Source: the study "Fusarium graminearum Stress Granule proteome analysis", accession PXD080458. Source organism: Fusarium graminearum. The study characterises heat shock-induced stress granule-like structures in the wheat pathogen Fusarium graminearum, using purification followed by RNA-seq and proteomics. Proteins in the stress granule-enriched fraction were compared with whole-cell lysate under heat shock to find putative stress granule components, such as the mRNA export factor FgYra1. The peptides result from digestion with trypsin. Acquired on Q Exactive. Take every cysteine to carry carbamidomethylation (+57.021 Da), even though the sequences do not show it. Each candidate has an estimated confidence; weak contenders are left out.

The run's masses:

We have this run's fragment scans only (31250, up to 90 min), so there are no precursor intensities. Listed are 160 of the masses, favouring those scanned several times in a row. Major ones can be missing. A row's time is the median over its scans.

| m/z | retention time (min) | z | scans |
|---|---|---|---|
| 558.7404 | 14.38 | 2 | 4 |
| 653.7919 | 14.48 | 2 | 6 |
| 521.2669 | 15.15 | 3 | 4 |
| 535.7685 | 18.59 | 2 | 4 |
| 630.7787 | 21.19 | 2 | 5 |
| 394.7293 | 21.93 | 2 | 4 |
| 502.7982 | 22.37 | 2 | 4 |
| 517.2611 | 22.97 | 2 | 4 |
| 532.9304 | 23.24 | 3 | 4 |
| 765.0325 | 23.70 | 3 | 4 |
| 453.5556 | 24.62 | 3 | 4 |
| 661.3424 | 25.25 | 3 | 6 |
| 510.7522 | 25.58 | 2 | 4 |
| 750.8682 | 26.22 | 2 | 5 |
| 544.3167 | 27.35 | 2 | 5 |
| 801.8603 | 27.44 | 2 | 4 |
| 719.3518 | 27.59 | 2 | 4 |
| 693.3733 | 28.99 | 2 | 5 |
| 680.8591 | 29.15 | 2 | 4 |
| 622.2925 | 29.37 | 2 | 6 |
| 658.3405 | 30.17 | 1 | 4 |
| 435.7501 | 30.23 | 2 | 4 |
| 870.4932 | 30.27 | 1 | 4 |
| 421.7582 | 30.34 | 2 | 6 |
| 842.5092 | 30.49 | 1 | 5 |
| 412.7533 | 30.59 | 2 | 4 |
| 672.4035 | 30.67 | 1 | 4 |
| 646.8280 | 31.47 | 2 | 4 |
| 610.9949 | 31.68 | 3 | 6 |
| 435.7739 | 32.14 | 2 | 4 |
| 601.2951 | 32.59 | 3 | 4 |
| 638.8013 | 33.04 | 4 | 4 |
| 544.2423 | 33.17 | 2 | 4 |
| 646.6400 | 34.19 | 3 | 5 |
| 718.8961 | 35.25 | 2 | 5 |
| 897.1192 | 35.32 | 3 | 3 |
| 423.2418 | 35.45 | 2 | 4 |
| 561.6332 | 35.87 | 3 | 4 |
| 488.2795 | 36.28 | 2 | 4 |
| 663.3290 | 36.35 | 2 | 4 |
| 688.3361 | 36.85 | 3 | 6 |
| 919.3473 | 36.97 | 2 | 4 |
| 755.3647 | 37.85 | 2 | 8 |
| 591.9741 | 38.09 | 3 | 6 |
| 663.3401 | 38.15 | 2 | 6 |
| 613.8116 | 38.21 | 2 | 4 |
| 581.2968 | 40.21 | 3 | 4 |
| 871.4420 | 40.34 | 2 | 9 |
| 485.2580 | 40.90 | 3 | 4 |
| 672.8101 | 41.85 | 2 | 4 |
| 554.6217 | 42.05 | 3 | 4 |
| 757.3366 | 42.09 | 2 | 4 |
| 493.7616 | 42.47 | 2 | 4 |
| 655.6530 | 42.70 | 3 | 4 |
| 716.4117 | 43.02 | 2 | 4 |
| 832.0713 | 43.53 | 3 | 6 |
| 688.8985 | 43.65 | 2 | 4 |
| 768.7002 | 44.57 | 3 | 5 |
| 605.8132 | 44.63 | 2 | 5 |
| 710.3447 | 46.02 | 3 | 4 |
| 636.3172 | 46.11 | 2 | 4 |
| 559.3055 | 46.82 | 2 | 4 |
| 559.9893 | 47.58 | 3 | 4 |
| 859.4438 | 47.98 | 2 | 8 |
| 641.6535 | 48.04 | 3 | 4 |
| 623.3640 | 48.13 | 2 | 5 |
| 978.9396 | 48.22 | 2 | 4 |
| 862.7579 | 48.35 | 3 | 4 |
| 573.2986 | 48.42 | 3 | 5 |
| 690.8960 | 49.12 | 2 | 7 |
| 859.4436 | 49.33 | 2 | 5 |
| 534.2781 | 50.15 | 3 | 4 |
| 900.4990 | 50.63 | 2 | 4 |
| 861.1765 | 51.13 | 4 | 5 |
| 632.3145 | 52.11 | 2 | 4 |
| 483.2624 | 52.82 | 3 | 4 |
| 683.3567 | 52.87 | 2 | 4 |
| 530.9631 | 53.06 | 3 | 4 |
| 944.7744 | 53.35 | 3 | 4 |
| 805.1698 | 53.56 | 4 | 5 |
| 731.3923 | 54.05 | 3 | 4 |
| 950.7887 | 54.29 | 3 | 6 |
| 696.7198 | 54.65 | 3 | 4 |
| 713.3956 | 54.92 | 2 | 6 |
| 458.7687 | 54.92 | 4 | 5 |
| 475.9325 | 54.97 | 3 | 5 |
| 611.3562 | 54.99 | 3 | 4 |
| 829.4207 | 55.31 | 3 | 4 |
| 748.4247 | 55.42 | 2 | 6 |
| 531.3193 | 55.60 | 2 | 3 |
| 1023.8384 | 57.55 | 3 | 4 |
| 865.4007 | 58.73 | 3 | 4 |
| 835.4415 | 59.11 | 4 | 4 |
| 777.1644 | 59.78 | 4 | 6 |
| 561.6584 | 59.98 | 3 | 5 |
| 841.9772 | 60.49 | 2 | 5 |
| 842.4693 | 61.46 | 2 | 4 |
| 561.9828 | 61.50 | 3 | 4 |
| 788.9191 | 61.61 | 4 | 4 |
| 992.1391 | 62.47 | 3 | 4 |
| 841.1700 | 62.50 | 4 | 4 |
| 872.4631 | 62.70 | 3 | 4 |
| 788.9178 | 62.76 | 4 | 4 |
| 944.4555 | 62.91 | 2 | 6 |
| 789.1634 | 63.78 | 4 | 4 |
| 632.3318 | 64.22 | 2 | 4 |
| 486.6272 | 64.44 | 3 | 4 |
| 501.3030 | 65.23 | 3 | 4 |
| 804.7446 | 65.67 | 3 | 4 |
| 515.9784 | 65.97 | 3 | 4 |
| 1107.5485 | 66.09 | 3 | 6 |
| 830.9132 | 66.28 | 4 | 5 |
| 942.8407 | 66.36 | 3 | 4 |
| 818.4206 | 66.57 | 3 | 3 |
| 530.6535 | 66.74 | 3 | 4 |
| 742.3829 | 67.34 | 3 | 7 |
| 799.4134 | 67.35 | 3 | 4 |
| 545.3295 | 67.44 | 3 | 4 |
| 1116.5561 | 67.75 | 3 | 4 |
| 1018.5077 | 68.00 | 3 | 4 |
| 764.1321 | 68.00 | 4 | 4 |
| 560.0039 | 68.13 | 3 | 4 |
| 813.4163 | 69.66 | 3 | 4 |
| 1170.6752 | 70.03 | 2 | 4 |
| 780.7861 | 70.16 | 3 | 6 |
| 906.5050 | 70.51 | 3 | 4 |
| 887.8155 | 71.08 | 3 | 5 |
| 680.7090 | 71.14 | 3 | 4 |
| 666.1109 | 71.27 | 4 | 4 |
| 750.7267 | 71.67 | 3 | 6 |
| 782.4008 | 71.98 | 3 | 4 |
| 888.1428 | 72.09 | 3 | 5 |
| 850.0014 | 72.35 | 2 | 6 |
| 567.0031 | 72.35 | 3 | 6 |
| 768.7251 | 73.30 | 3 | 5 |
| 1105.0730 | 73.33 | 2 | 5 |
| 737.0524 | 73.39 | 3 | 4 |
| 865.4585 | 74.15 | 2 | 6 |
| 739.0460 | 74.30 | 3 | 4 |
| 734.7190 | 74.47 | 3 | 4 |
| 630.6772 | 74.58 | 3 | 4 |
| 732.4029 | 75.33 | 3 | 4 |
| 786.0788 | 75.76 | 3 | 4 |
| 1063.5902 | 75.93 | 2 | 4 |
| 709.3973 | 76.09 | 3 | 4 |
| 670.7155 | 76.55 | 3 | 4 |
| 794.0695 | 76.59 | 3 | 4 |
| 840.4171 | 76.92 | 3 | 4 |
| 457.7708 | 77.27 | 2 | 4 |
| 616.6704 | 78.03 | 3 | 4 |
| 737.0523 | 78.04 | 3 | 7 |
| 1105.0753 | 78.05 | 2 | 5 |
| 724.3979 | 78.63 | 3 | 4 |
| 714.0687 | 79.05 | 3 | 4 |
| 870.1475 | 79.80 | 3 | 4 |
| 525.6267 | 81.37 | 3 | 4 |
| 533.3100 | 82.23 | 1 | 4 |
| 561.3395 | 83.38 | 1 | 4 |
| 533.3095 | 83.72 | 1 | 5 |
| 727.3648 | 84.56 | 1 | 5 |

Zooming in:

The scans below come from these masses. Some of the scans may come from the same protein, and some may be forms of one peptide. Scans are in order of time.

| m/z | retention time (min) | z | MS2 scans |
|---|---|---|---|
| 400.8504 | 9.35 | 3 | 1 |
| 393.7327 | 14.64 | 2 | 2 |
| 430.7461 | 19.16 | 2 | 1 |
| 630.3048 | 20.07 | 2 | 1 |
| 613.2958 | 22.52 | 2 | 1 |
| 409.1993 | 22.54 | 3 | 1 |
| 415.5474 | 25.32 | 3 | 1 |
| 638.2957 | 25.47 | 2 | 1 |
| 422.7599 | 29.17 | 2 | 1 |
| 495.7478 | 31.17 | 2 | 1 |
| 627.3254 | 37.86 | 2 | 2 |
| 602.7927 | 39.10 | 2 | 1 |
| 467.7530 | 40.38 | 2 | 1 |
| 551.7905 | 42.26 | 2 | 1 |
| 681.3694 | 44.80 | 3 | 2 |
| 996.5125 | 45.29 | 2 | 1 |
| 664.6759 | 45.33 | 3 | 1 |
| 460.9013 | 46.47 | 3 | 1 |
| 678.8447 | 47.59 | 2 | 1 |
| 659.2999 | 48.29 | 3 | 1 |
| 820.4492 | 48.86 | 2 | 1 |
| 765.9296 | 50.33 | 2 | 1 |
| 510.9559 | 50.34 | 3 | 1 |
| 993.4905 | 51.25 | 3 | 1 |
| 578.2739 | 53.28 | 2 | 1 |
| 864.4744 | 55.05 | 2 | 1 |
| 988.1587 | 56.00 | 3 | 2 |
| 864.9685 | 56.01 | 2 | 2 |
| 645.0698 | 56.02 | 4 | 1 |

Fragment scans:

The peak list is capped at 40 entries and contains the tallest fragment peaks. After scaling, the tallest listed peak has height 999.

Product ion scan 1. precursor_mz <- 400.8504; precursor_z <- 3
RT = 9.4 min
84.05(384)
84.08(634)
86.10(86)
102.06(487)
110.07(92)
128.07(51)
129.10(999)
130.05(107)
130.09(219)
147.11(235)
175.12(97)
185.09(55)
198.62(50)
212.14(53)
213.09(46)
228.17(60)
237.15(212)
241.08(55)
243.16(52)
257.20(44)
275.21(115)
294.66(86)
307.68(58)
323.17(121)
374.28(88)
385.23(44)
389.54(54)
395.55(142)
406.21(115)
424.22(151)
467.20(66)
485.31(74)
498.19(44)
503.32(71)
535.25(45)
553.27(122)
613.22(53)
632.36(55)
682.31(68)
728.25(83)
Suggested sequence: (-17.03)-QRDDDDAARR
Conf.: 0.99
Other contenders: n/a
Matched peaks: 84.05 a1, 237.15 y4++, 175.12 y1, 294.66 y5++, 728.25 b6, 467.20 y8++, 613.22 b5, 498.19 b4, 385.23 y3-NH3

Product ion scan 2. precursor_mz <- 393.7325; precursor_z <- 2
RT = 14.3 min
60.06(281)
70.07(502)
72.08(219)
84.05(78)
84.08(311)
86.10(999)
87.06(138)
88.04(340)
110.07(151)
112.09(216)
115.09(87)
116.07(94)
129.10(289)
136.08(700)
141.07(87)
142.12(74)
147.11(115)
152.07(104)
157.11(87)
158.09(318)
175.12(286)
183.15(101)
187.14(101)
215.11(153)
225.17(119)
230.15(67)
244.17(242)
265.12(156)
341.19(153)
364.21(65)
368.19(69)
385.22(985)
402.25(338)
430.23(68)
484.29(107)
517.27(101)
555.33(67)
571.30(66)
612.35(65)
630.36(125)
Suggested sequence: RIDVAGR
Conf.: 0.50
Other contenders: RLDVAGR, probability 0.50
Matched peaks under the best match: 86.10 L/I immonium, 385.22 b3, 88.04 D immonium, 402.25 y4, 158.09 y1-NH3, 175.12 y1, 72.08 V immonium, 112.09 R-NH3 immonium, 215.11 y2-NH3, 630.36 y6, 484.29 b4, 517.27 y5, 157.11 y1-H2O, 555.33 b5, 612.35 b6

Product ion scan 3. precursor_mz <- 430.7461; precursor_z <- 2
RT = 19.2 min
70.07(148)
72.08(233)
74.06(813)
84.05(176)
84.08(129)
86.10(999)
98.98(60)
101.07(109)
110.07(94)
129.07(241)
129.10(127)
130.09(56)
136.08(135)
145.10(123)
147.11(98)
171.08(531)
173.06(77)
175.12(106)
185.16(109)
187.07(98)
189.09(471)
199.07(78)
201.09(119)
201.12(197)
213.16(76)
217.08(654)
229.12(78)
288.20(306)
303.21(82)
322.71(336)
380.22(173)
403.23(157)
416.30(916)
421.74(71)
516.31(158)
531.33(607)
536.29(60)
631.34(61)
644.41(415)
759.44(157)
Suggested sequence: TDLDLRK
Conf.: 0.99
Other contenders: n/a
Matched peaks: 86.10 L/I immonium, 416.30 y3, 74.06 a1, 217.08 b2, 531.33 y4, 189.09 a2, 644.41 y5, 322.71 y5++, 201.12 int(DL-CO), 380.22 y6++, 759.44 y6, 84.08 K-NH3 immonium, 129.10 y1-H2O, 147.11 y1, 303.21 y2, 199.07 b2-H2O, 229.12 int(DL), 421.74 precursor-H2O++, 130.09 y1-NH3

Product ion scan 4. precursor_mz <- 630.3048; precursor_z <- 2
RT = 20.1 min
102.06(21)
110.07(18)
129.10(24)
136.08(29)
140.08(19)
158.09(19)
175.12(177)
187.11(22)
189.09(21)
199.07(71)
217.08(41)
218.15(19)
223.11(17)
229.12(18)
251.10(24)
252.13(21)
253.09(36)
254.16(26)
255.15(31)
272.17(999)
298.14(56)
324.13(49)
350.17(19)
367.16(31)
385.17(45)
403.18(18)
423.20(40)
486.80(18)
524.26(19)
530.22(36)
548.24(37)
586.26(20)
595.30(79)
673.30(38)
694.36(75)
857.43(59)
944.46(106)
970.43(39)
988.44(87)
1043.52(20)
Suggested sequence: ESVSYVAHDPR
Conf.: 0.99
Other contenders: n/a
Matched peaks: 272.17 y2, 175.12 y1, 944.46 y8, 988.44 b9, 595.30 y5, 694.36 y6, 199.07 b2-H2O, 857.43 y7, 298.14 b3-H2O, 324.13 int(AHD), 385.17 b4-H2O, 217.08 b2, 423.20 int(VAHD), 970.43 b9-H2O, 548.24 b5-H2O, 253.09 int(HD), 255.15 y2-NH3, 136.08 Y immonium, 254.16 y2-H2O, 251.10 int(SY), 187.11 int(SV), 102.06 a1, 189.09 a2, 1043.52 y9, 524.26 y4, 350.17 int(VSY), 158.09 y1-NH3, 110.07 H immonium, 403.18 b4, 223.11 int(SY-CO)

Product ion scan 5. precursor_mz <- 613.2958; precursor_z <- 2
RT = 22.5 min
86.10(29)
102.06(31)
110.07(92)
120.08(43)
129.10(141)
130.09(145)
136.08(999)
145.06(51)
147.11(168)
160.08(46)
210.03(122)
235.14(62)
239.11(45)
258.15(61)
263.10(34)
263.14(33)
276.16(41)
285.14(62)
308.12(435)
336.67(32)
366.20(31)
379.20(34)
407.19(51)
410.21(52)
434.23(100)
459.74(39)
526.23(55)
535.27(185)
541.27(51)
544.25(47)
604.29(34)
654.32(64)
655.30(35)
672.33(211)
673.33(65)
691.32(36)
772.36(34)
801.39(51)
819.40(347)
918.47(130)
Suggested sequence: SGYVFHTSAEK
Conf.: 0.99
Other contenders: n/a
Matched peaks: 136.08 Y immonium, 308.12 b3, 819.40 y7, 672.33 y6, 535.27 y5, 147.11 y1, 130.09 y1-NH3, 129.10 y1-H2O, 918.47 y8, 434.23 y4, 110.07 H immonium, 654.32 y6-H2O, 235.14 int(YV-CO), 285.14 int(FH), 258.15 y2-H2O, 410.21 int(YVF), 801.39 y7-H2O, 541.27 y9++, 407.19 b4, 145.06 b2, 239.11 int(HT), 120.08 F immonium, 276.16 y2, 459.74 y8++, 691.32 b6, 604.29 precursor-H2O++, 379.20 a4, 263.14 int(YV), 336.67 y6++, 102.06 E immonium

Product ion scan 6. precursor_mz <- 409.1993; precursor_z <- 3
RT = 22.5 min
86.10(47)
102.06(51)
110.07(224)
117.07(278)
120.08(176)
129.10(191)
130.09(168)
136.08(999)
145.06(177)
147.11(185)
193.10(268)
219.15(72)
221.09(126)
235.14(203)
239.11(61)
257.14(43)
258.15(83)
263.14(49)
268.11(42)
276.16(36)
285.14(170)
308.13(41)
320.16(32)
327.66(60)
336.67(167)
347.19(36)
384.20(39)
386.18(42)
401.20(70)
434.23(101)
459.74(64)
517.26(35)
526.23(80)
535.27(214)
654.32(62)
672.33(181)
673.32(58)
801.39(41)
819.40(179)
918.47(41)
Same neutral mass as scan 5, in a different charge state and at about the same time. The peaks in common include scan 5's y2, y4, y5, y6, y6++, y7, y8 and y8++.
Suggested sequence: SGYVFHTSAEK
Conf.: 0.99
Other contenders: n/a
Matched peaks: 136.08 Y immonium, 117.07 a2, 193.10 int(GY-CO), 110.07 H immonium, 535.27 y5, 235.14 int(YV-CO), 129.10 y1-H2O, 147.11 y1, 672.33 y6, 819.40 y7, 145.06 b2, 120.08 F immonium, 285.14 int(FH), 130.09 y1-NH3, 336.67 y6++, 221.09 int(GY), 434.23 y4, 258.15 y2-H2O, 401.20 y7-H2O++, 459.74 y8++, 654.32 y6-H2O, 239.11 int(HT), 327.66 y6-H2O++, 102.06 E immonium, 263.14 int(YV), 257.14 int(FH-CO), 386.18 int(FHT), 918.47 y8, 801.39 y7-H2O, 308.13 b3, 384.20 int(VFH), 276.16 y2, 347.19 y3, 517.26 y5-H2O, 320.16 int(GYV)

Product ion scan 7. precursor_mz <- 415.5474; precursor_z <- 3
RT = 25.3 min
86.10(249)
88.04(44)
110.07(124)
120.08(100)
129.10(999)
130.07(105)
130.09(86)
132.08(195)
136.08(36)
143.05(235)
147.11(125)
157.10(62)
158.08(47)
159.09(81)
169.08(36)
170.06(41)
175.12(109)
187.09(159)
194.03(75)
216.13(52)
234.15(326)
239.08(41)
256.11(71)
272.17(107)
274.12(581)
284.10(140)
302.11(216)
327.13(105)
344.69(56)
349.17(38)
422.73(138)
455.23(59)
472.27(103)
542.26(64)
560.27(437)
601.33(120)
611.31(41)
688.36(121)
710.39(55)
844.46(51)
Suggested sequence: DWVGVKPNDSK
Conf.: 0.99
Other contenders: n/a
Matched peaks: 129.10 y1-H2O, 274.12 a2, 560.27 y5, 234.15 y2, 302.11 b2, 284.10 b2-H2O, 422.73 y8++, 147.11 y1, 688.36 y6, 327.13 int(PND), 472.27 y9++, 130.09 y1-NH3, 159.09 W immonium, 542.26 y5-H2O, 157.10 int(VG), 455.23 int(KPND), 344.69 y6++, 216.13 y2-H2O, 844.46 y8, 88.04 a1, 349.17 y3

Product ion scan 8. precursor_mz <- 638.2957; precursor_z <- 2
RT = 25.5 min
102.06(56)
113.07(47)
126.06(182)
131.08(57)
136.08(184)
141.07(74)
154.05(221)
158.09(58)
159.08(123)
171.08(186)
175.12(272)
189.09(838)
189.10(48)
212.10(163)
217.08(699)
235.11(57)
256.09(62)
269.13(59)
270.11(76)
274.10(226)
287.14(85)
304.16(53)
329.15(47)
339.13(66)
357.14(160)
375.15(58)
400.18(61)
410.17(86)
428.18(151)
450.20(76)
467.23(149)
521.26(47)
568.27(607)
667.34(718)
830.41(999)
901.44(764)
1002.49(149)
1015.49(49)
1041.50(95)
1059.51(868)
Suggested sequence: SEGTAYVTYER
Conf.: 0.99
Other contenders: n/a
Matched peaks: 830.41 y6, 1059.51 y9, 189.09 a2, 901.44 y7, 667.34 y5, 217.08 b2, 568.27 y4, 175.12 y1, 274.10 b3, 136.08 Y immonium, 357.14 b4-H2O, 428.18 b5-H2O, 1002.49 y8, 467.23 y3, 159.08 int(GT), 1041.50 y9-H2O, 287.14 y2-NH3, 450.20 y3-NH3, 141.07 int(GT-H2O), 256.09 b3-H2O, 158.09 y1-NH3, 375.15 b4, 235.11 int(AY), 131.08 int(GT-CO), 102.06 E immonium, 304.16 y2, 521.26 y9-H2O++

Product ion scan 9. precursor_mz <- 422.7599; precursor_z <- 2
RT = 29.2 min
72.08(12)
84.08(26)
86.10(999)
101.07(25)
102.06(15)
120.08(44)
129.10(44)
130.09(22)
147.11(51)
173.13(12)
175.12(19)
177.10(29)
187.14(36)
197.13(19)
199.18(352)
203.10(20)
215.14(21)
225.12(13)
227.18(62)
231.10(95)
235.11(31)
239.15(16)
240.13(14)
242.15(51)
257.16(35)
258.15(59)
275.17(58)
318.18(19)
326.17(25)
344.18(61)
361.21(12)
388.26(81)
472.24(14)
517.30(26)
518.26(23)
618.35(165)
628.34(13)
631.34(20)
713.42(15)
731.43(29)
Suggested sequence: LLTELQK
Conf.: 0.99
Other contenders: n/a
Matched peaks: 86.10 L/I immonium, 199.18 a2, 618.35 y5, 231.10 int(TE), 388.26 y3, 227.18 b2, 344.18 int(LTE), 258.15 y2-NH3, 275.17 y2, 147.11 y1, 242.15 int(LQ), 129.10 y1-H2O, 187.14 int(LT-CO), 257.16 y2-H2O, 731.43 y6, 517.30 y4, 84.08 K-NH3 immonium, 326.17 int(LTE-H2O), 101.07 Q immonium, 130.09 y1-NH3, 215.14 int(LT), 203.10 int(TE-CO), 197.13 int(LT-H2O), 713.42 y6-H2O, 102.06 E immonium, 472.24 int(TELQ)

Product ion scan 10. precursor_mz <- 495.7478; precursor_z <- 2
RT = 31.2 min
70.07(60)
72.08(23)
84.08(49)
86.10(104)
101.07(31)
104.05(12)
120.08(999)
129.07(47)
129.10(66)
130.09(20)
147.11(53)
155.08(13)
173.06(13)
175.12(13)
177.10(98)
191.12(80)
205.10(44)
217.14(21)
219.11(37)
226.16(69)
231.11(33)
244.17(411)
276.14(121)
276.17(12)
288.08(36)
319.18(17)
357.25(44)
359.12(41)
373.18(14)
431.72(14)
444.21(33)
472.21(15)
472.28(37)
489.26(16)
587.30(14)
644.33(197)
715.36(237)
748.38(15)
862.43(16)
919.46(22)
Suggested sequence: AGFAGDDLPK
Conf.: 0.99
Other contenders: n/a
Matched peaks: 120.08 F immonium, 244.17 y2, 715.36 y7, 644.33 y6, 276.14 b3, 86.10 L/I immonium, 177.10 int(GF-CO), 191.12 int(FA-CO), 226.16 y2-H2O, 129.10 y1-H2O, 70.07 P immonium, 147.11 y1, 84.08 K-NH3 immonium, 129.07 b2, 357.25 y3, 205.10 int(GF), 359.12 int(AGDD), 219.11 int(FA), 472.28 y4, 288.08 int(GDD), 101.07 a2, 919.46 y9, 130.09 y1-NH3, 862.43 y8, 587.30 y5, 431.72 y8++, 173.06 int(GD)

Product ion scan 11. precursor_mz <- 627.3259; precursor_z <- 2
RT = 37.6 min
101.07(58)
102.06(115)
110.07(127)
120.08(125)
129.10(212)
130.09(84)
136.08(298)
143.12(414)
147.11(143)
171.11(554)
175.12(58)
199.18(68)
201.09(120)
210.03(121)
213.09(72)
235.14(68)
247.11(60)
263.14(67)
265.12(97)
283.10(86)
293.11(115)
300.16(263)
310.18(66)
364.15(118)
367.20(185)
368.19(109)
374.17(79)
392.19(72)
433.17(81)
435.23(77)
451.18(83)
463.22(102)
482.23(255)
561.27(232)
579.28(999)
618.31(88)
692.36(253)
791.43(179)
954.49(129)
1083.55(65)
Suggested sequence: VAEYVLPDGYK
Conf.: 0.99
Other contenders: n/a
Matched peaks: 579.28 y5, 171.11 b2, 143.12 a2, 136.08 Y immonium, 300.16 b3, 482.23 y4, 692.36 y6, 561.27 y5-H2O, 129.10 y1-H2O, 367.20 y3, 791.43 y7, 147.11 y1, 954.49 y8, 201.09 int(AE), 364.15 int(AEY), 102.06 E immonium, 293.11 int(EY), 463.22 b4, 265.12 int(EY-CO), 130.09 y1-NH3, 433.17 int(PDGY), 374.17 int(EYV-H2O), 435.23 a4, 392.19 int(EYV), 213.09 int(PD), 235.14 int(YV-CO), 263.14 int(YV), 310.18 y2

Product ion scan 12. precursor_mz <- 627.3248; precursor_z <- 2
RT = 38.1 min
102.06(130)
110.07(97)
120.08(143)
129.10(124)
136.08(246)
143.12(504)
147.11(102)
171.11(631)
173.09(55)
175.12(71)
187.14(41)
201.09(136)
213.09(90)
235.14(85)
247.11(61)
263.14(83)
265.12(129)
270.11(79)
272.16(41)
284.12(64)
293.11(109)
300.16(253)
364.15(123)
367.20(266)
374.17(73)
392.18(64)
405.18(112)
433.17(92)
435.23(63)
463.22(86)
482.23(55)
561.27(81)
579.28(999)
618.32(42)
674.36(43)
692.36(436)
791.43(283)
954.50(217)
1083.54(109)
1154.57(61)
The same precursor as scan 11. Recurring here: scan 11's b4, y1, y3, y4, y5, y6, y7 and y8.
Suggested sequence: VAEYVLPDGYK
Conf.: 0.99
Other contenders: n/a
Matched peaks: 579.28 y5, 171.11 b2, 143.12 a2, 692.36 y6, 791.43 y7, 367.20 y3, 300.16 b3, 136.08 Y immonium, 954.50 y8, 201.09 int(AE), 102.06 E immonium, 265.12 int(EY-CO), 129.10 y1-H2O, 364.15 int(AEY), 293.11 int(EY), 1083.54 y9, 147.11 y1, 433.17 int(PDGY), 213.09 int(PD), 463.22 b4, 235.14 int(YV-CO), 263.14 int(YV), 561.27 y5-H2O, 270.11 int(PDG), 374.17 int(EYV-H2O), 392.18 int(EYV), 435.23 a4, 1154.57 y10, 173.09 int(AE-CO), 482.23 y4, 674.36 y6-H2O, 618.32 precursor-H2O++, 272.16 a3

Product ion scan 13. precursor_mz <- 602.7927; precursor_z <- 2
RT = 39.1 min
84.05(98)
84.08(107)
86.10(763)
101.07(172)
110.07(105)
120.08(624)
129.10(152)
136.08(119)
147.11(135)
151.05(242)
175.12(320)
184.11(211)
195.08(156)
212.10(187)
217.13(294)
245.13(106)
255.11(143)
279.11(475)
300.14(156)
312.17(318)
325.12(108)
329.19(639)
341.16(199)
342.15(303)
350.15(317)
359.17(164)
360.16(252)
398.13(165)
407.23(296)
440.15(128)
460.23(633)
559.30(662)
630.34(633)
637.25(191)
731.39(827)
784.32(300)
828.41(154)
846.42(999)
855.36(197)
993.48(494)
Suggested sequence: NPFDTAVMPGR
Conf.: 0.99
Other contenders: n/a
Matched peaks: 846.42 y8, 731.39 y7, 559.30 y5, 329.19 y3, 630.34 y6, 460.23 y4, 120.08 F immonium, 993.48 y9, 175.12 y1, 312.17 y3-NH3, 342.15 b3-NH3, 217.13 int(PF-CO), 360.16 int(PFD), 184.11 a2, 341.16 b3-H2O, 212.10 b2, 359.17 b3, 195.08 b2-NH3, 828.41 y8-H2O, 245.13 int(PF)

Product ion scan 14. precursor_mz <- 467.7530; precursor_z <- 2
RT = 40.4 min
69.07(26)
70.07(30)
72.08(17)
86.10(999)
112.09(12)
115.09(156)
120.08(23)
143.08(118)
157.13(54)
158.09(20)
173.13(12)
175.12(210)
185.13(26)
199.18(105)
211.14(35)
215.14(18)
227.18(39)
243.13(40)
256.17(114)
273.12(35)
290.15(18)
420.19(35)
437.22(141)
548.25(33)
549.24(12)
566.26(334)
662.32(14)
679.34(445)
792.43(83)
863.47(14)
Suggested sequence: AAILEFDR
Conf.: 0.99
Other contenders: n/a
Matched peaks: 86.10 L/I immonium, 679.34 y5, 566.26 y4, 175.12 y1, 115.09 a2, 437.22 y3, 143.08 b2, 256.17 b3, 199.18 int(IL-CO), 792.43 y6, 157.13 int(AI-CO), 243.13 int(LE), 227.18 int(IL), 273.12 y2-NH3, 420.19 y3-NH3, 548.25 y4-H2O, 185.13 int(AI), 120.08 F immonium, 158.09 y1-NH3, 215.14 int(LE-CO), 290.15 y2, 863.47 y7, 662.32 y5-NH3, 549.24 y4-NH3, 112.09 R-NH3 immonium

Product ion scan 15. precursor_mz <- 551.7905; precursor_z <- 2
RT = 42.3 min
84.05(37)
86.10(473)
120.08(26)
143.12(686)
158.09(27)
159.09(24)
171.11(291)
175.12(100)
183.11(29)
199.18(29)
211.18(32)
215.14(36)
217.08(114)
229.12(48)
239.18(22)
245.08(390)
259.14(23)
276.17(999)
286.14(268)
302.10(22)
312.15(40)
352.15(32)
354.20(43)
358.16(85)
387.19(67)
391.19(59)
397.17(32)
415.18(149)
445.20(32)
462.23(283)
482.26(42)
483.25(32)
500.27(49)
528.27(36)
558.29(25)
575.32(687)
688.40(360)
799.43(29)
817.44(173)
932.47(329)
Suggested sequence: GLDEIIADTR
Conf.: 0.99
Other contenders: n/a
Matched peaks: 276.17 y2, 575.32 y5, 143.12 a2, 86.10 L/I immonium, 245.08 int(DE), 688.40 y6, 932.47 y8, 171.11 b2, 462.23 y4, 286.14 b3, 817.44 y7, 415.18 b4, 217.08 int(DT), 175.12 y1, 358.16 int(LDE), 387.19 a4, 391.19 y3, 500.27 a5, 229.12 int(LD), 84.05 E-H2O immonium, 528.27 b5, 445.20 y4-NH3, 397.17 b4-H2O, 799.43 y7-H2O, 158.09 y1-NH3, 558.29 y5-NH3, 259.14 y2-NH3

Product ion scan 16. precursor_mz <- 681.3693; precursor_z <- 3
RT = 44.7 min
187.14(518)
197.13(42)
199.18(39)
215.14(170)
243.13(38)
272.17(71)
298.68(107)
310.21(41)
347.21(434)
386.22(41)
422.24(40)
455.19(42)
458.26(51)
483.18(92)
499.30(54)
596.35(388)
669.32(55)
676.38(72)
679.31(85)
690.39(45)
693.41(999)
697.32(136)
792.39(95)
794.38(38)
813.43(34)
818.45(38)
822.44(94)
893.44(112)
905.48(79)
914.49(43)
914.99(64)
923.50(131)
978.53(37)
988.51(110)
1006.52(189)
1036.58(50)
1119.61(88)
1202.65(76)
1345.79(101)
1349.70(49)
Suggested sequence: TLSEEHPVLLTEPPLNPR
Conf.: 0.99
Other contenders: n/a
Matched peaks: 693.41 y6, 187.14 a2, 347.21 y6++, 596.35 y5, 1006.52 b9, 215.14 b2, 697.32 b6, 923.50 y8, 893.44 b8, 988.51 b9-H2O, 298.68 y5++, 1345.79 y12, 822.44 y7, 483.18 int(SEEH), 1119.61 b10, 679.31 b6-H2O, 905.48 y8-H2O, 1202.65 b11-H2O, 676.38 y6-NH3, 272.17 y2, 914.99 y16++ isotope, 669.32 a6, 499.30 y4, 1036.58 y9, 1349.70 b12, 914.49 y16++, 197.13 b2-H2O, 310.21 int(PVL), 386.22 y3, 422.24 int(PPLN), 794.38 b7, 978.53 a9

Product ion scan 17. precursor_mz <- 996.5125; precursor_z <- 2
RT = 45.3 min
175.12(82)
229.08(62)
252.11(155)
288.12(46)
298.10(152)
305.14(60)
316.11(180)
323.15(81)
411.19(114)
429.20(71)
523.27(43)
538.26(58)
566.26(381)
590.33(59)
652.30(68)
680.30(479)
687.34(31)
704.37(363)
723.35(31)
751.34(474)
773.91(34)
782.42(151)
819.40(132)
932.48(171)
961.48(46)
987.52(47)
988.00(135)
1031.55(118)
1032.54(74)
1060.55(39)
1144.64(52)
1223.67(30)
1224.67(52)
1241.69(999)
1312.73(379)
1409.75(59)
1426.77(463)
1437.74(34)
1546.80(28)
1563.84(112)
Suggested sequence: (+42.01)-ADSLHNAPIVLDNGSGTIR
Conf.: 0.99
Other contenders: n/a
Matched peaks: 1241.69 y12, 680.30 b6, 751.34 b7, 1426.77 y14, 566.26 b5, 1312.73 y13, 704.37 y7, 316.11 b3, 932.48 y9, 252.11 int(HN), 298.10 b3-H2O, 782.42 y15++, 988.00 precursor-NH3++, 819.40 y8, 1031.55 y10, 411.19 b4-H2O, 1563.84 y15, 175.12 y1, 323.15 int(HNA), 1032.54 a10, 429.20 b4, 652.30 a6, 229.08 b2, 1409.75 y14-NH3, 590.33 y6, 538.26 a5, 1224.67 y12-NH3, 1144.64 y11, 987.52 precursor-H2O++, 288.12 a3, 961.48 b9, 1060.55 b10, 773.91 y15-NH3++, 687.34 y7-NH3, 723.35 a7, 1223.67 y12-H2O, 1546.80 y15-NH3

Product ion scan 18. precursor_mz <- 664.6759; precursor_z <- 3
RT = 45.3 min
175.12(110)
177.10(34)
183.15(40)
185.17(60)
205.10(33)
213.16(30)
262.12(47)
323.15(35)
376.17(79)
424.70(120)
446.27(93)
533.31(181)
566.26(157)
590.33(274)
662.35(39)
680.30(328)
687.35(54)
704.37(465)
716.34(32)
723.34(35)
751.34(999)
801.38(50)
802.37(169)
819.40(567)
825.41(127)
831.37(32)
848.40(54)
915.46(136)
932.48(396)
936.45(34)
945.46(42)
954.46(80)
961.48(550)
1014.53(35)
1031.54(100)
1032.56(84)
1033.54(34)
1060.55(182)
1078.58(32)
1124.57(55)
Same neutral mass as scan 17, in a different charge state and at about the same time. Shared peaks include scan 17's b7, b9, b10, y1, y6, y7, y8 and y9.
Suggested sequence: (+42.01)-ADSLHNAPIVLDNGSGTIR
Conf.: 0.99
Other contenders: n/a
Matched peaks: 751.34 b7, 819.40 y8, 961.48 b9, 704.37 y7, 932.48 y9, 680.30 b6, 590.33 y6, 1060.55 b10, 533.31 y5, 802.37 y8-NH3, 566.26 b5, 915.46 y9-NH3, 424.70 b8++, 175.12 y1, 446.27 y4, 1032.56 a10, 376.17 b7++, 185.17 int(IV-CO), 687.35 y7-NH3, 848.40 b8, 801.38 y8-H2O, 323.15 int(HNA), 723.34 a7, 1014.53 y10-NH3, 831.37 b8-NH3, 213.16 int(IV)

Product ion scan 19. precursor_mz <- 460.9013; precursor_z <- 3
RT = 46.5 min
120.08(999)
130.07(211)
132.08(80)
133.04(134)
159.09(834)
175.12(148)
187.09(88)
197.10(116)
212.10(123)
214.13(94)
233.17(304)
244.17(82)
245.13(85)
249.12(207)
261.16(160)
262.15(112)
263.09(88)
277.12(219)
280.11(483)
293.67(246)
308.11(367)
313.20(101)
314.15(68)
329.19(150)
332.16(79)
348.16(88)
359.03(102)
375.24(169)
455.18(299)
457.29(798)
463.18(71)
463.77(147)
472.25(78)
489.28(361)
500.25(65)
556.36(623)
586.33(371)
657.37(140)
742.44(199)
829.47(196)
Suggested sequence: CFFPSWVGRPK
Conf.: 0.99
Other contenders: n/a
Matched peaks: 120.08 F immonium, 159.09 W immonium, 457.29 y4, 556.36 y5, 280.11 a2, 308.11 b2, 455.18 b3, 742.44 y6, 829.47 y7, 463.77 y8++, 133.04 a1, 313.20 int(VGR), 214.13 int(GR), 245.13 int(FP), 244.17 y2, 332.16 int(FPS), 314.15 int(FPS-H2O)

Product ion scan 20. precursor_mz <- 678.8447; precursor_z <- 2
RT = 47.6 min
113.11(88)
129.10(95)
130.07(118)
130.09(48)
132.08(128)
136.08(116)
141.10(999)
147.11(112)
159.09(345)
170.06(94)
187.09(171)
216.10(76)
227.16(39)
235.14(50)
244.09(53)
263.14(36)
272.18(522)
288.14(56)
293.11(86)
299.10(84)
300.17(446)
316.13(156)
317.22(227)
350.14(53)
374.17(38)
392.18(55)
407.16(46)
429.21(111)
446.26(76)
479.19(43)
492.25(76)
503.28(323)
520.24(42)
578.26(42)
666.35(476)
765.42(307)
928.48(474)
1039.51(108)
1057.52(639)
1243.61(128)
Suggested sequence: IWEYVYGEGLK
Conf.: 0.99
Other contenders: n/a
Matched peaks: 1057.52 y9, 272.18 a2, 666.35 y6, 928.48 y8, 300.17 b2, 159.09 W immonium, 503.28 y5, 765.42 y7, 317.22 y3, 316.13 int(WE), 1243.61 y10, 136.08 Y immonium, 147.11 y1, 429.21 b3, 1039.51 y9-H2O, 129.10 y1-H2O, 293.11 int(EY), 446.26 y4, 288.14 int(WE-CO), 392.18 int(EYV), 350.14 int(YGE), 244.09 int(GEG), 235.14 int(YV-CO), 130.09 y1-NH3, 407.16 int(YGEG), 479.19 int(WEY), 578.26 int(WEYV), 374.17 int(EYV-H2O), 263.14 int(YV)

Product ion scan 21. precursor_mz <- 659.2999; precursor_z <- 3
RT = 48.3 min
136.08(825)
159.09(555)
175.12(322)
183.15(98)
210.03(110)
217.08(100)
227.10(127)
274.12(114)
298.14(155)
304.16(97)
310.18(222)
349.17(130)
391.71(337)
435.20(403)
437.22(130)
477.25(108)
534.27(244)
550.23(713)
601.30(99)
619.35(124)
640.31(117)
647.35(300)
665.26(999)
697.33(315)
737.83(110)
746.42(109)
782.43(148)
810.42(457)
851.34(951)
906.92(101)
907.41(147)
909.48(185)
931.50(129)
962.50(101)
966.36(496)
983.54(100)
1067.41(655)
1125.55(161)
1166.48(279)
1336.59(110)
Suggested sequence: YPLEHGIVTDWDDMER
Conf.: 0.99
Other contenders: n/a
Matched peaks: 665.26 y5, 851.34 y6, 136.08 Y immonium, 550.23 y4, 1067.41 y8, 159.09 W immonium, 966.36 y7, 810.42 b7, 435.20 y3, 175.12 y1, 697.33 b6, 647.35 int(PLEHGI), 1166.48 y9, 534.27 int(PLEHG), 909.48 b8, 1125.55 b10, 907.41 y15++ isotope, 349.17 b6++, 437.22 int(LEHG), 640.31 b5, 1336.59 y11, 477.25 int(PLEH), 906.92 y15++, 217.08 int(TD), 304.16 y2

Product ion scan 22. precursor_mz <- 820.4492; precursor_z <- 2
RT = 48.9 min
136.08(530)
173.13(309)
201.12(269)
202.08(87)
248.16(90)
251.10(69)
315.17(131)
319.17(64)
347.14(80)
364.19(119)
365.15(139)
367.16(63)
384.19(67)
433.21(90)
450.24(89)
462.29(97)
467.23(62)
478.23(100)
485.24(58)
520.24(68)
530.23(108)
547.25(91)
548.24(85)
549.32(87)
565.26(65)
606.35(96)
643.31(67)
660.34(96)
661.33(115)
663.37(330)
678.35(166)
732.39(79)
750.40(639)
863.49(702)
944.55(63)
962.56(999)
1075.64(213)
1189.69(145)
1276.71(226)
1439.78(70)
Suggested sequence: SLYSNIVLSGGSTLTK
Conf.: 0.99
Other contenders: n/a
Matched peaks: 962.56 y10, 863.49 y9, 750.40 y8, 136.08 Y immonium, 663.37 y7, 173.13 a2, 201.12 b2, 1276.71 y13, 1075.64 y11, 678.35 b6, 1189.69 y12, 365.15 int(YSN), 315.17 int(SNI), 364.19 b3, 661.33 b6-NH3, 478.23 int(LYSN), 462.29 y4, 660.34 b6-H2O, 606.35 y6, 547.25 b5-H2O, 248.16 y2, 433.21 b4-H2O, 549.32 y5, 202.08 int(SN), 548.24 b5-NH3, 347.14 int(YSN-H2O), 732.39 y8-H2O, 1439.78 y14, 251.10 int(YS), 565.26 b5, 944.55 y10-H2O

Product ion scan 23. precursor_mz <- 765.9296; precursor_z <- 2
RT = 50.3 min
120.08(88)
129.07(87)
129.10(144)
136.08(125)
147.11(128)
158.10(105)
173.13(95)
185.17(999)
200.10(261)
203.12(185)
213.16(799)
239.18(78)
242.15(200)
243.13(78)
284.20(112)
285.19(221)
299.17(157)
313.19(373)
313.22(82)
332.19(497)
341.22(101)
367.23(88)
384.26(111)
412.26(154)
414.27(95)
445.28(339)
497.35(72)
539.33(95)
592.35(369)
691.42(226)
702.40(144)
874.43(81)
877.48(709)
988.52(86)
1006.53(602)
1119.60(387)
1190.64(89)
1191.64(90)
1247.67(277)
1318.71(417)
Suggested sequence: VLAGALEGEVFIGQK
Conf.: 0.99
Other contenders: n/a
Matched peaks: 185.17 a2, 213.16 b2, 877.48 y8, 1006.53 y9, 332.19 y3, 1318.71 y13, 1119.60 y10, 313.19 int(LAGA), 592.35 y5, 445.28 y4, 1247.67 y12, 200.10 int(AGA), 691.42 y6, 242.15 int(LAG), 299.17 int(IGQ), 412.26 b5, 129.10 y1-H2O, 147.11 y1, 284.20 b3, 384.26 a5, 341.22 b4, 1191.64 y11 isotope, 1190.64 y11, 120.08 F immonium, 129.07 int(AG), 988.52 y9-H2O, 313.22 a4, 243.13 int(LE)

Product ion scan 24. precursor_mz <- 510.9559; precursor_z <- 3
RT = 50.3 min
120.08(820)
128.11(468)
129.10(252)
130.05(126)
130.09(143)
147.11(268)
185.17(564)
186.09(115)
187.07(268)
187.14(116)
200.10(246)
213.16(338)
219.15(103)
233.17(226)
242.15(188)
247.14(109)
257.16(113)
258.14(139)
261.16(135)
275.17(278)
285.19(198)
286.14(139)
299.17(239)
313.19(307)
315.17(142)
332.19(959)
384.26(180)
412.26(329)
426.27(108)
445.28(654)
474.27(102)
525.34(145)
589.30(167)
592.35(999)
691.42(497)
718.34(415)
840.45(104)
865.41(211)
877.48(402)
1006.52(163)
Same neutral mass as scan 23, at another charge and at about the same time. The peaks in common include that scan's b5, y1, y3, y4, y5, y6, y8 and y9.
Suggested sequence: VLAGALEGEVFIGQK
Conf.: 0.99
Other contenders: n/a
Matched peaks: 592.35 y5, 332.19 y3, 120.08 F immonium, 445.28 y4, 185.17 a2, 691.42 y6, 877.48 y8, 213.16 b2, 412.26 b5, 313.19 int(LAGA), 275.17 y2, 187.07 int(EG), 147.11 y1, 129.10 y1-H2O, 200.10 int(AGA), 299.17 int(IGQ), 233.17 int(FI-CO), 242.15 int(LAG), 384.26 a5, 1006.52 y9, 525.34 b6, 130.09 y1-NH3, 315.17 y3-NH3, 258.14 y2-NH3, 286.14 int(GEV), 261.16 int(FI), 186.09 int(GQ), 257.16 y2-H2O, 247.14 int(VF), 840.45 b9, 219.15 int(VF-CO)

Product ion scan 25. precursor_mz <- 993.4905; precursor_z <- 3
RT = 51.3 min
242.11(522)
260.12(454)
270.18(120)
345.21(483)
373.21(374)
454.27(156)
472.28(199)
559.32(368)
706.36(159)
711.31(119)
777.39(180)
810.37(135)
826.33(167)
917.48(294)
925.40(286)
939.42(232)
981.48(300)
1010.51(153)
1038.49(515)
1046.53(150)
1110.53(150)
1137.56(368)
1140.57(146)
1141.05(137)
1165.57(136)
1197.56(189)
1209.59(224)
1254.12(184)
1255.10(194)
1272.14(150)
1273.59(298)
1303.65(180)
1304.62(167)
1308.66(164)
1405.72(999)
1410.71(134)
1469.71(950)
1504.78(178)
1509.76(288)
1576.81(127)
Suggested sequence: TTGIVLDSGDGVSHAVPVYEGFAM(+15.99)PSSIR
Conf.: 0.90
Other contenders: n/a
Matched peaks: 1405.72 y13-CH4SO, 1469.71 y13, 242.11 b3-H2O, 345.21 a4, 260.12 b3, 373.21 b4, 559.32 y5, 981.48 y9, 1273.59 y11, 917.48 y9-CH4SO, 1509.76 b16, 1209.59 y11-CH4SO, 472.28 b5, 1197.56 y23++, 1254.12 y24++, 1303.65 y25++, 777.39 y7, 1504.78 y14-CH4SO, 1308.66 y12-CH4SO, 706.36 y6, 454.27 b5-H2O, 1010.51 y19++, 1046.53 y10-CH4SO, 1110.53 y10, 1165.57 y23-CH4SO++, 1410.71 b15, 270.18 int(GIV)

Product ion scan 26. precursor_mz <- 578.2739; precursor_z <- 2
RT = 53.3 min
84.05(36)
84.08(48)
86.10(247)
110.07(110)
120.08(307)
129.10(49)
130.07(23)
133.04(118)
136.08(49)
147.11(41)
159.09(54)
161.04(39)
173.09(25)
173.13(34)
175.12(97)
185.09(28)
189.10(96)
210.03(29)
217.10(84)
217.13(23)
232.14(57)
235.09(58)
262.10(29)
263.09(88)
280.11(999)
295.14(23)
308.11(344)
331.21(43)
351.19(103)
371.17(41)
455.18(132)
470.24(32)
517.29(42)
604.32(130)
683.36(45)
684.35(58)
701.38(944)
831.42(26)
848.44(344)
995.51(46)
Against scan 19, this peptide measures about 225.15 Da lighter. The peaks in common include scan 19's b2 and b3. Shifted by that mass, divided by the ion's charge: scan 19's y4 to 232.14 (y2 here), y5 to 331.21 (y3 here), y6 to 517.29 (y4 here), y7 to 604.32 (y5 here), y8++ to 351.19 (y6++ here).
Suggested sequence: CFFPSWVGR
Conf.: 0.99
Other contenders: n/a
Matched peaks: 280.11 a2, 701.38 y6, 308.11 b2, 848.44 y7, 120.08 F immonium, 455.18 b3, 604.32 y5, 133.04 a1, 351.19 y6++, 175.12 y1, 684.35 y6-NH3, 232.14 y2, 159.09 W immonium, 995.51 y8, 683.36 y6-H2O, 331.21 y3, 517.29 y4, 371.17 int(PSW), 470.24 int(PSWV), 185.09 int(PS), 831.42 y7-NH3, 295.14 int(FF)

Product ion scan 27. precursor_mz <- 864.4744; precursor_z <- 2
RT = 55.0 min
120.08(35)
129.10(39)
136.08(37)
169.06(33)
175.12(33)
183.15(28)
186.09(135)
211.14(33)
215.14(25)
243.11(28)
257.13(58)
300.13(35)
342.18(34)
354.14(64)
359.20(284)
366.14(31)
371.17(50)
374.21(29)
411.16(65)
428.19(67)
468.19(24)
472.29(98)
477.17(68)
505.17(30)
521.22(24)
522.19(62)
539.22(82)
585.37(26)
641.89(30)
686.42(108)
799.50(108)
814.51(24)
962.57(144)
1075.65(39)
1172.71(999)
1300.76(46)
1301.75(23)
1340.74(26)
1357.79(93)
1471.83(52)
Suggested sequence: ANANGQPIYLTLLPSR
Conf.: 0.99
Other contenders: n/a
Matched peaks: 1172.71 y10, 359.20 y3, 962.57 y8, 186.09 b2, 686.42 y6, 799.50 y7, 472.29 y4, 1357.79 y12, 539.22 b6-NH3, 428.19 b5, 411.16 b5-NH3, 354.14 b4-NH3, 257.13 b3, 1471.83 y13, 371.17 b4, 1300.76 y11, 1075.65 y9, 136.08 Y immonium, 300.13 int(NAN), 342.18 y3-NH3, 211.14 int(PI), 169.06 b2-NH3, 175.12 y1, 641.89 y11-H2O++, 374.21 int(PIY), 183.15 int(PI-CO), 243.11 int(ANG), 585.37 y5, 215.14 int(LT)

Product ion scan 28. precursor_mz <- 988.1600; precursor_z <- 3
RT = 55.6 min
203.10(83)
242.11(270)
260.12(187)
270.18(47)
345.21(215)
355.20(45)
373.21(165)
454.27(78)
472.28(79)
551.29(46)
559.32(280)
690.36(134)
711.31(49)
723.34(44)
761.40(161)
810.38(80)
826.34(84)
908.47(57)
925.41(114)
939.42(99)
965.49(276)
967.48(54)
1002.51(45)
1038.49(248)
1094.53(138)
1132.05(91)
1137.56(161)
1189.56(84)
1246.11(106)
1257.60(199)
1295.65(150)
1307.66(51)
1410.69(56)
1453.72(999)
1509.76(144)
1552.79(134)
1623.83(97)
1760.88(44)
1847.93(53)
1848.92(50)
Compared with scan 25, this peptide measures about 15.99 Da lighter. Recurring here: that scan's b3, b4, b5, b15, b16 and y5. Moved by the same mass: scan 25's y6 to 690.36, y7 to 761.40, y9 to 965.49, y10 to 1094.53, y11 to 1257.60.
Suggested sequence: TTGIVLDSGDGVSHAVPVYEGFAMPSSIR
Conf.: 0.99
Other contenders: n/a
Matched peaks: 1453.72 y13, 559.32 y5, 965.49 y9, 242.11 b3-H2O, 345.21 a4, 1257.60 y11, 260.12 b3, 373.21 b4, 761.40 y7, 1295.65 y25++, 1509.76 b16, 1094.53 y10, 1552.79 y14, 690.36 y6, 1246.11 y24++, 1623.83 y15, 1132.05 y22++, 1189.56 y23++, 203.10 b2, 472.28 b5, 454.27 b5-H2O, 908.47 y8, 1410.69 b15, 270.18 int(GIV), 355.20 b4-H2O, 1002.51 y19++, 1760.88 y16

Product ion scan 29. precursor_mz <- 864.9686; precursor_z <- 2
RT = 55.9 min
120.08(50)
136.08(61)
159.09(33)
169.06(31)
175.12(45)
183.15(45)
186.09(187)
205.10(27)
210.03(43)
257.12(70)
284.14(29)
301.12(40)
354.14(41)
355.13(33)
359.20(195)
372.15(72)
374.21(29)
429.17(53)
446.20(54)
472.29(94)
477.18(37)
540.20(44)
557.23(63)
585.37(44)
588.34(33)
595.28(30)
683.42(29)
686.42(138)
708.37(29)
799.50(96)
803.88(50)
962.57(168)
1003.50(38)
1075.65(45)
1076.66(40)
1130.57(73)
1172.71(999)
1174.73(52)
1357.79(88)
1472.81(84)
Compared with scan 27, the neutral mass is about 0.99 Da heavier. Recurring here: scan 27's y4, y5, y6, y7, y8, y9, y10 and y12. Moved by the same mass: that scan's b4 to 372.15, b5 to 429.17, y13 to 1472.81.
Suggested sequence: ANAN(+0.98)GQPIYLTLLPSR
Conf.: 0.99
Other contenders: n/a
Matched peaks: 1172.71 y10, 359.20 y3, 186.09 b2, 962.57 y8, 686.42 y6, 799.50 y7, 472.29 y4, 1357.79 y12, 1472.81 y13, 372.15 b4, 257.12 b3, 557.23 b6, 136.08 Y immonium, 429.17 b5, 175.12 y1, 1075.65 y9, 585.37 y5, 540.20 b6-NH3, 354.14 b4-H2O, 301.12 int(NAN(+0.98)), 588.34 int(PIYLT), 355.13 b4-NH3, 169.06 b2-NH3, 374.21 int(PIY)

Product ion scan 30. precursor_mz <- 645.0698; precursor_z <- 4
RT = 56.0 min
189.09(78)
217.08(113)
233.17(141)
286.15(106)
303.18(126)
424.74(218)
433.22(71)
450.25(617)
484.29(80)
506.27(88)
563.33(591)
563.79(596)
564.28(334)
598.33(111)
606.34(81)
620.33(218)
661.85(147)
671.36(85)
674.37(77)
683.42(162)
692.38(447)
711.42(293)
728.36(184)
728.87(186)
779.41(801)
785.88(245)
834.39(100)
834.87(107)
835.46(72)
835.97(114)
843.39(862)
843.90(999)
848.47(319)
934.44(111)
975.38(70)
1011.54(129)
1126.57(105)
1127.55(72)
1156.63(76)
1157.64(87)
Suggested sequence: IRVDNIHYDLTDDDLSELFQR
Conf.: 0.99
Other contenders: n/a
Matched peaks: 843.90 b14++ isotope, 843.39 b14++, 779.41 y6, 450.25 y3, 563.79 b9++, 563.33 y4, 692.38 y5, 848.47 b7, 711.42 b6, 785.88 b13++, 424.74 b7++, 620.33 b10++, 728.87 b12++ isotope, 728.36 b12++, 683.42 a6, 661.85 b11-H2O++, 1011.54 b8, 303.18 y2, 217.08 int(TD), 598.33 b5, 934.44 b16-H2O++, 834.87 b14-NH3++, 286.15 y2-NH3, 1126.57 b9, 834.39 b14-H2O++, 506.27 b8++, 484.29 b4, 189.09 int(TD-CO), 674.37 y5-H2O, 433.22 y3-NH3

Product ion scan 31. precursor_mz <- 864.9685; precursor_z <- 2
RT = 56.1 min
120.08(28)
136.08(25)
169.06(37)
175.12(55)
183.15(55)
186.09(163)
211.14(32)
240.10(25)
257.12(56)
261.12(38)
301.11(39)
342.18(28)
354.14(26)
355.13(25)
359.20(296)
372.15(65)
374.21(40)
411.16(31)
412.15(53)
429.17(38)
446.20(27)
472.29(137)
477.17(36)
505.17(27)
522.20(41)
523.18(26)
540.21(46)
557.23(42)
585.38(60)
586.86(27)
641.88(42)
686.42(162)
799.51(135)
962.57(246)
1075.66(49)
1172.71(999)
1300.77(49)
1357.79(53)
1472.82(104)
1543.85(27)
The same precursor as scan 29 and at about the same time. Recurring here: that scan's y5, y6, y7, y8, y9, y10, y12 and y13.
Suggested sequence: ANAN(+0.98)GQPIYLTLLPSR
Conf.: 0.99
Other contenders: n/a
Matched peaks: 1172.71 y10, 359.20 y3, 962.57 y8, 186.09 b2, 686.42 y6, 472.29 y4, 799.51 y7, 1472.82 y13, 372.15 b4, 585.38 y5, 257.12 b3, 183.15 int(PI-CO), 175.12 y1, 412.15 b5-NH3, 1357.79 y12, 1075.66 y9, 1300.77 y11, 540.21 b6-NH3, 641.88 y11-H2O++, 374.21 int(PIY), 301.11 int(NAN(+0.98)), 429.17 b5, 169.06 b2-NH3, 211.14 int(PI), 411.16 b5-H2O, 342.18 y3-NH3, 1543.85 y14, 586.86 y10++, 354.14 b4-H2O, 355.13 b4-NH3, 240.10 b3-NH3, 136.08 Y immonium

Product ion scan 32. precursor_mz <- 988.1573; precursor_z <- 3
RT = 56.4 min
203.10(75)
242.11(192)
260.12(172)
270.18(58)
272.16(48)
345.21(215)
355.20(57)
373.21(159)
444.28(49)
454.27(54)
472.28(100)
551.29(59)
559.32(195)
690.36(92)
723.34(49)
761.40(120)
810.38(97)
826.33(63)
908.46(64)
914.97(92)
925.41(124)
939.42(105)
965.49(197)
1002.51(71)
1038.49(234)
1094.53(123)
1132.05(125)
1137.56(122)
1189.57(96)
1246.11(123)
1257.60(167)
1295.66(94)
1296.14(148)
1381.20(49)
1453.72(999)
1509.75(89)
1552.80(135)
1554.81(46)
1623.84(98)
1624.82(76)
Same precursor as scan 28. Recurring here: that scan's y11, y13, y14, y15, y19++, y22++, y23++ and y24++.
Suggested sequence: TTGIVLDSGDGVSHAVPVYEGFAMPSSIR
Conf.: 0.99
Other contenders: n/a
Matched peaks: 1453.72 y13, 345.21 a4, 965.49 y9, 559.32 y5, 242.11 b3-H2O, 260.12 b3, 1257.60 y11, 373.21 b4, 1552.80 y14, 1132.05 y22++, 1094.53 y10, 1246.11 y24++, 761.40 y7, 472.28 b5, 1623.84 y15, 1189.57 y23++, 690.36 y6, 1509.75 b16, 203.10 b2, 1002.51 y19++, 908.46 y8, 270.18 int(GIV), 355.20 b4-H2O, 454.27 b5-H2O, 444.28 a5, 272.16 int(TGI)

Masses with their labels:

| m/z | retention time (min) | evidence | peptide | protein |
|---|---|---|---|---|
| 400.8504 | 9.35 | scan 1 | (-17.03)-QRDDDDAARR | RRM domain-containing protein (A0A4U9ETH0) |
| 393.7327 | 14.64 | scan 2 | RIDVAGR (I or L uncertain) | Actin-like protein (A0A4E9DK43) |
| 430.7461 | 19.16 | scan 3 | TDLDLRK | Actin-like protein (A0A4E9DK43) |
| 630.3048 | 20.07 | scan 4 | ESVSYVAHDPR | Actin-like protein (A0A4E9DK43) |
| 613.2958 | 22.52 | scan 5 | SGYVFHTSAEK | Actin-like protein (A0A4E9DK43) |
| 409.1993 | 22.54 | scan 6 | SGYVFHTSAEK | Actin-like protein (A0A4E9DK43) |
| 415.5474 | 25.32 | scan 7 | DWVGVKPNDSK | Actin-like protein (A0A4E9DK43) |
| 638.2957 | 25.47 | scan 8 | SEGTAYVTYER | RRM domain-containing protein (A0A4U9ETH0) |
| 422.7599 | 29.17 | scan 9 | LLTELQK | Actin-like protein (A0A4E9DK43) |
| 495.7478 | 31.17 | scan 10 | AGFAGDDLPK | Actin-like protein (A0A4E9DK43) |
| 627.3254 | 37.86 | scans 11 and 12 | VAEYVLPDGYK | Actin-like protein (A0A4E9DK43) |
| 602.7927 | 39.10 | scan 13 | NPFDTAVMPGR | RRM domain-containing protein (A0A4U9ETH0) |
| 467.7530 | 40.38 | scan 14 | AAILEFDR | RRM domain-containing protein (A0A4U9ETH0) |
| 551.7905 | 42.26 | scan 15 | GLDEIIADTR | RRM domain-containing protein (A0A4U9ETH0) |
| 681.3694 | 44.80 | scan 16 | TLSEEHPVLLTEPPLNPR | Actin-like protein (A0A4E9DK43) |
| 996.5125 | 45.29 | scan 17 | (+42.01)-ADSLHNAPIVLDNGSGTIR | Actin-like protein (A0A4E9DK43) |
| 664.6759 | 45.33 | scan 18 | (+42.01)-ADSLHNAPIVLDNGSGTIR | Actin-like protein (A0A4E9DK43) |
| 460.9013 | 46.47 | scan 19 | CFFPSWVGRPK | Actin-like protein (A0A4E9DK43) |
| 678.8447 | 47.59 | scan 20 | IWEYVYGEGLK | Actin-like protein (A0A4E9DK43) |
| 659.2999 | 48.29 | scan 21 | YPLEHGIVTDWDDMER | Actin-like protein (A0A4E9DK43) |
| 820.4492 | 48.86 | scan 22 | SLYSNIVLSGGSTLTK | Actin-like protein (A0A4E9DK43) |
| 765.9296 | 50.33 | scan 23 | VLAGALEGEVFIGQK | Actin-like protein (A0A4E9DK43) |
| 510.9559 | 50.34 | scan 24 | VLAGALEGEVFIGQK | Actin-like protein (A0A4E9DK43) |
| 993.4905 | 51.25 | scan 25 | TTGIVLDSGDGVSHAVPVYEGFAM(+15.99)PSSIR | Actin-like protein (A0A4E9DK43) |
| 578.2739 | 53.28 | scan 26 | CFFPSWVGR | Actin-like protein (A0A4E9DK43) |
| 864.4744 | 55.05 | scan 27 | ANANGQPIYLTLLPSR | RRM domain-containing protein (A0A4U9ETH0) |
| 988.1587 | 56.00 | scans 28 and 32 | TTGIVLDSGDGVSHAVPVYEGFAMPSSIR | Actin-like protein (A0A4E9DK43) |
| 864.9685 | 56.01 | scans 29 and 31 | ANAN(+0.98)GQPIYLTLLPSR | RRM domain-containing protein (A0A4U9ETH0) |
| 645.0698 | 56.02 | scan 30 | IRVDNIHYDLTDDDLSELFQR | RRM domain-containing protein (A0A4U9ETH0) |

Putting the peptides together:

- Scans 1, 8, 13, 14, 15, 27, 29, 30 and 31: 7 peptides of RRM domain-containing protein (FUG_LOCUS477309, A0A4U9ETH0, Gibberella zeae). These scans cover residues 8-17, 89-109, 126-136, 142-176 and 196-205 of its 323 residues.
- Scans 2, 3, 4, 5, 6, 7, 9, 10, 11, 12, 16, 17, 18, 19, 20, 21, 22, 23, 24, 25, 26, 28 and 32: 17 peptides of Actin-like protein (FUG_LOCUS318386, A0A4E9DK43, Gibberella zeae). These scans cover residues 2-41, 45-59, 72-116, 151-186, 199-209, 217-227, 232-253, 302-324 and 330-336 of its 391 residues.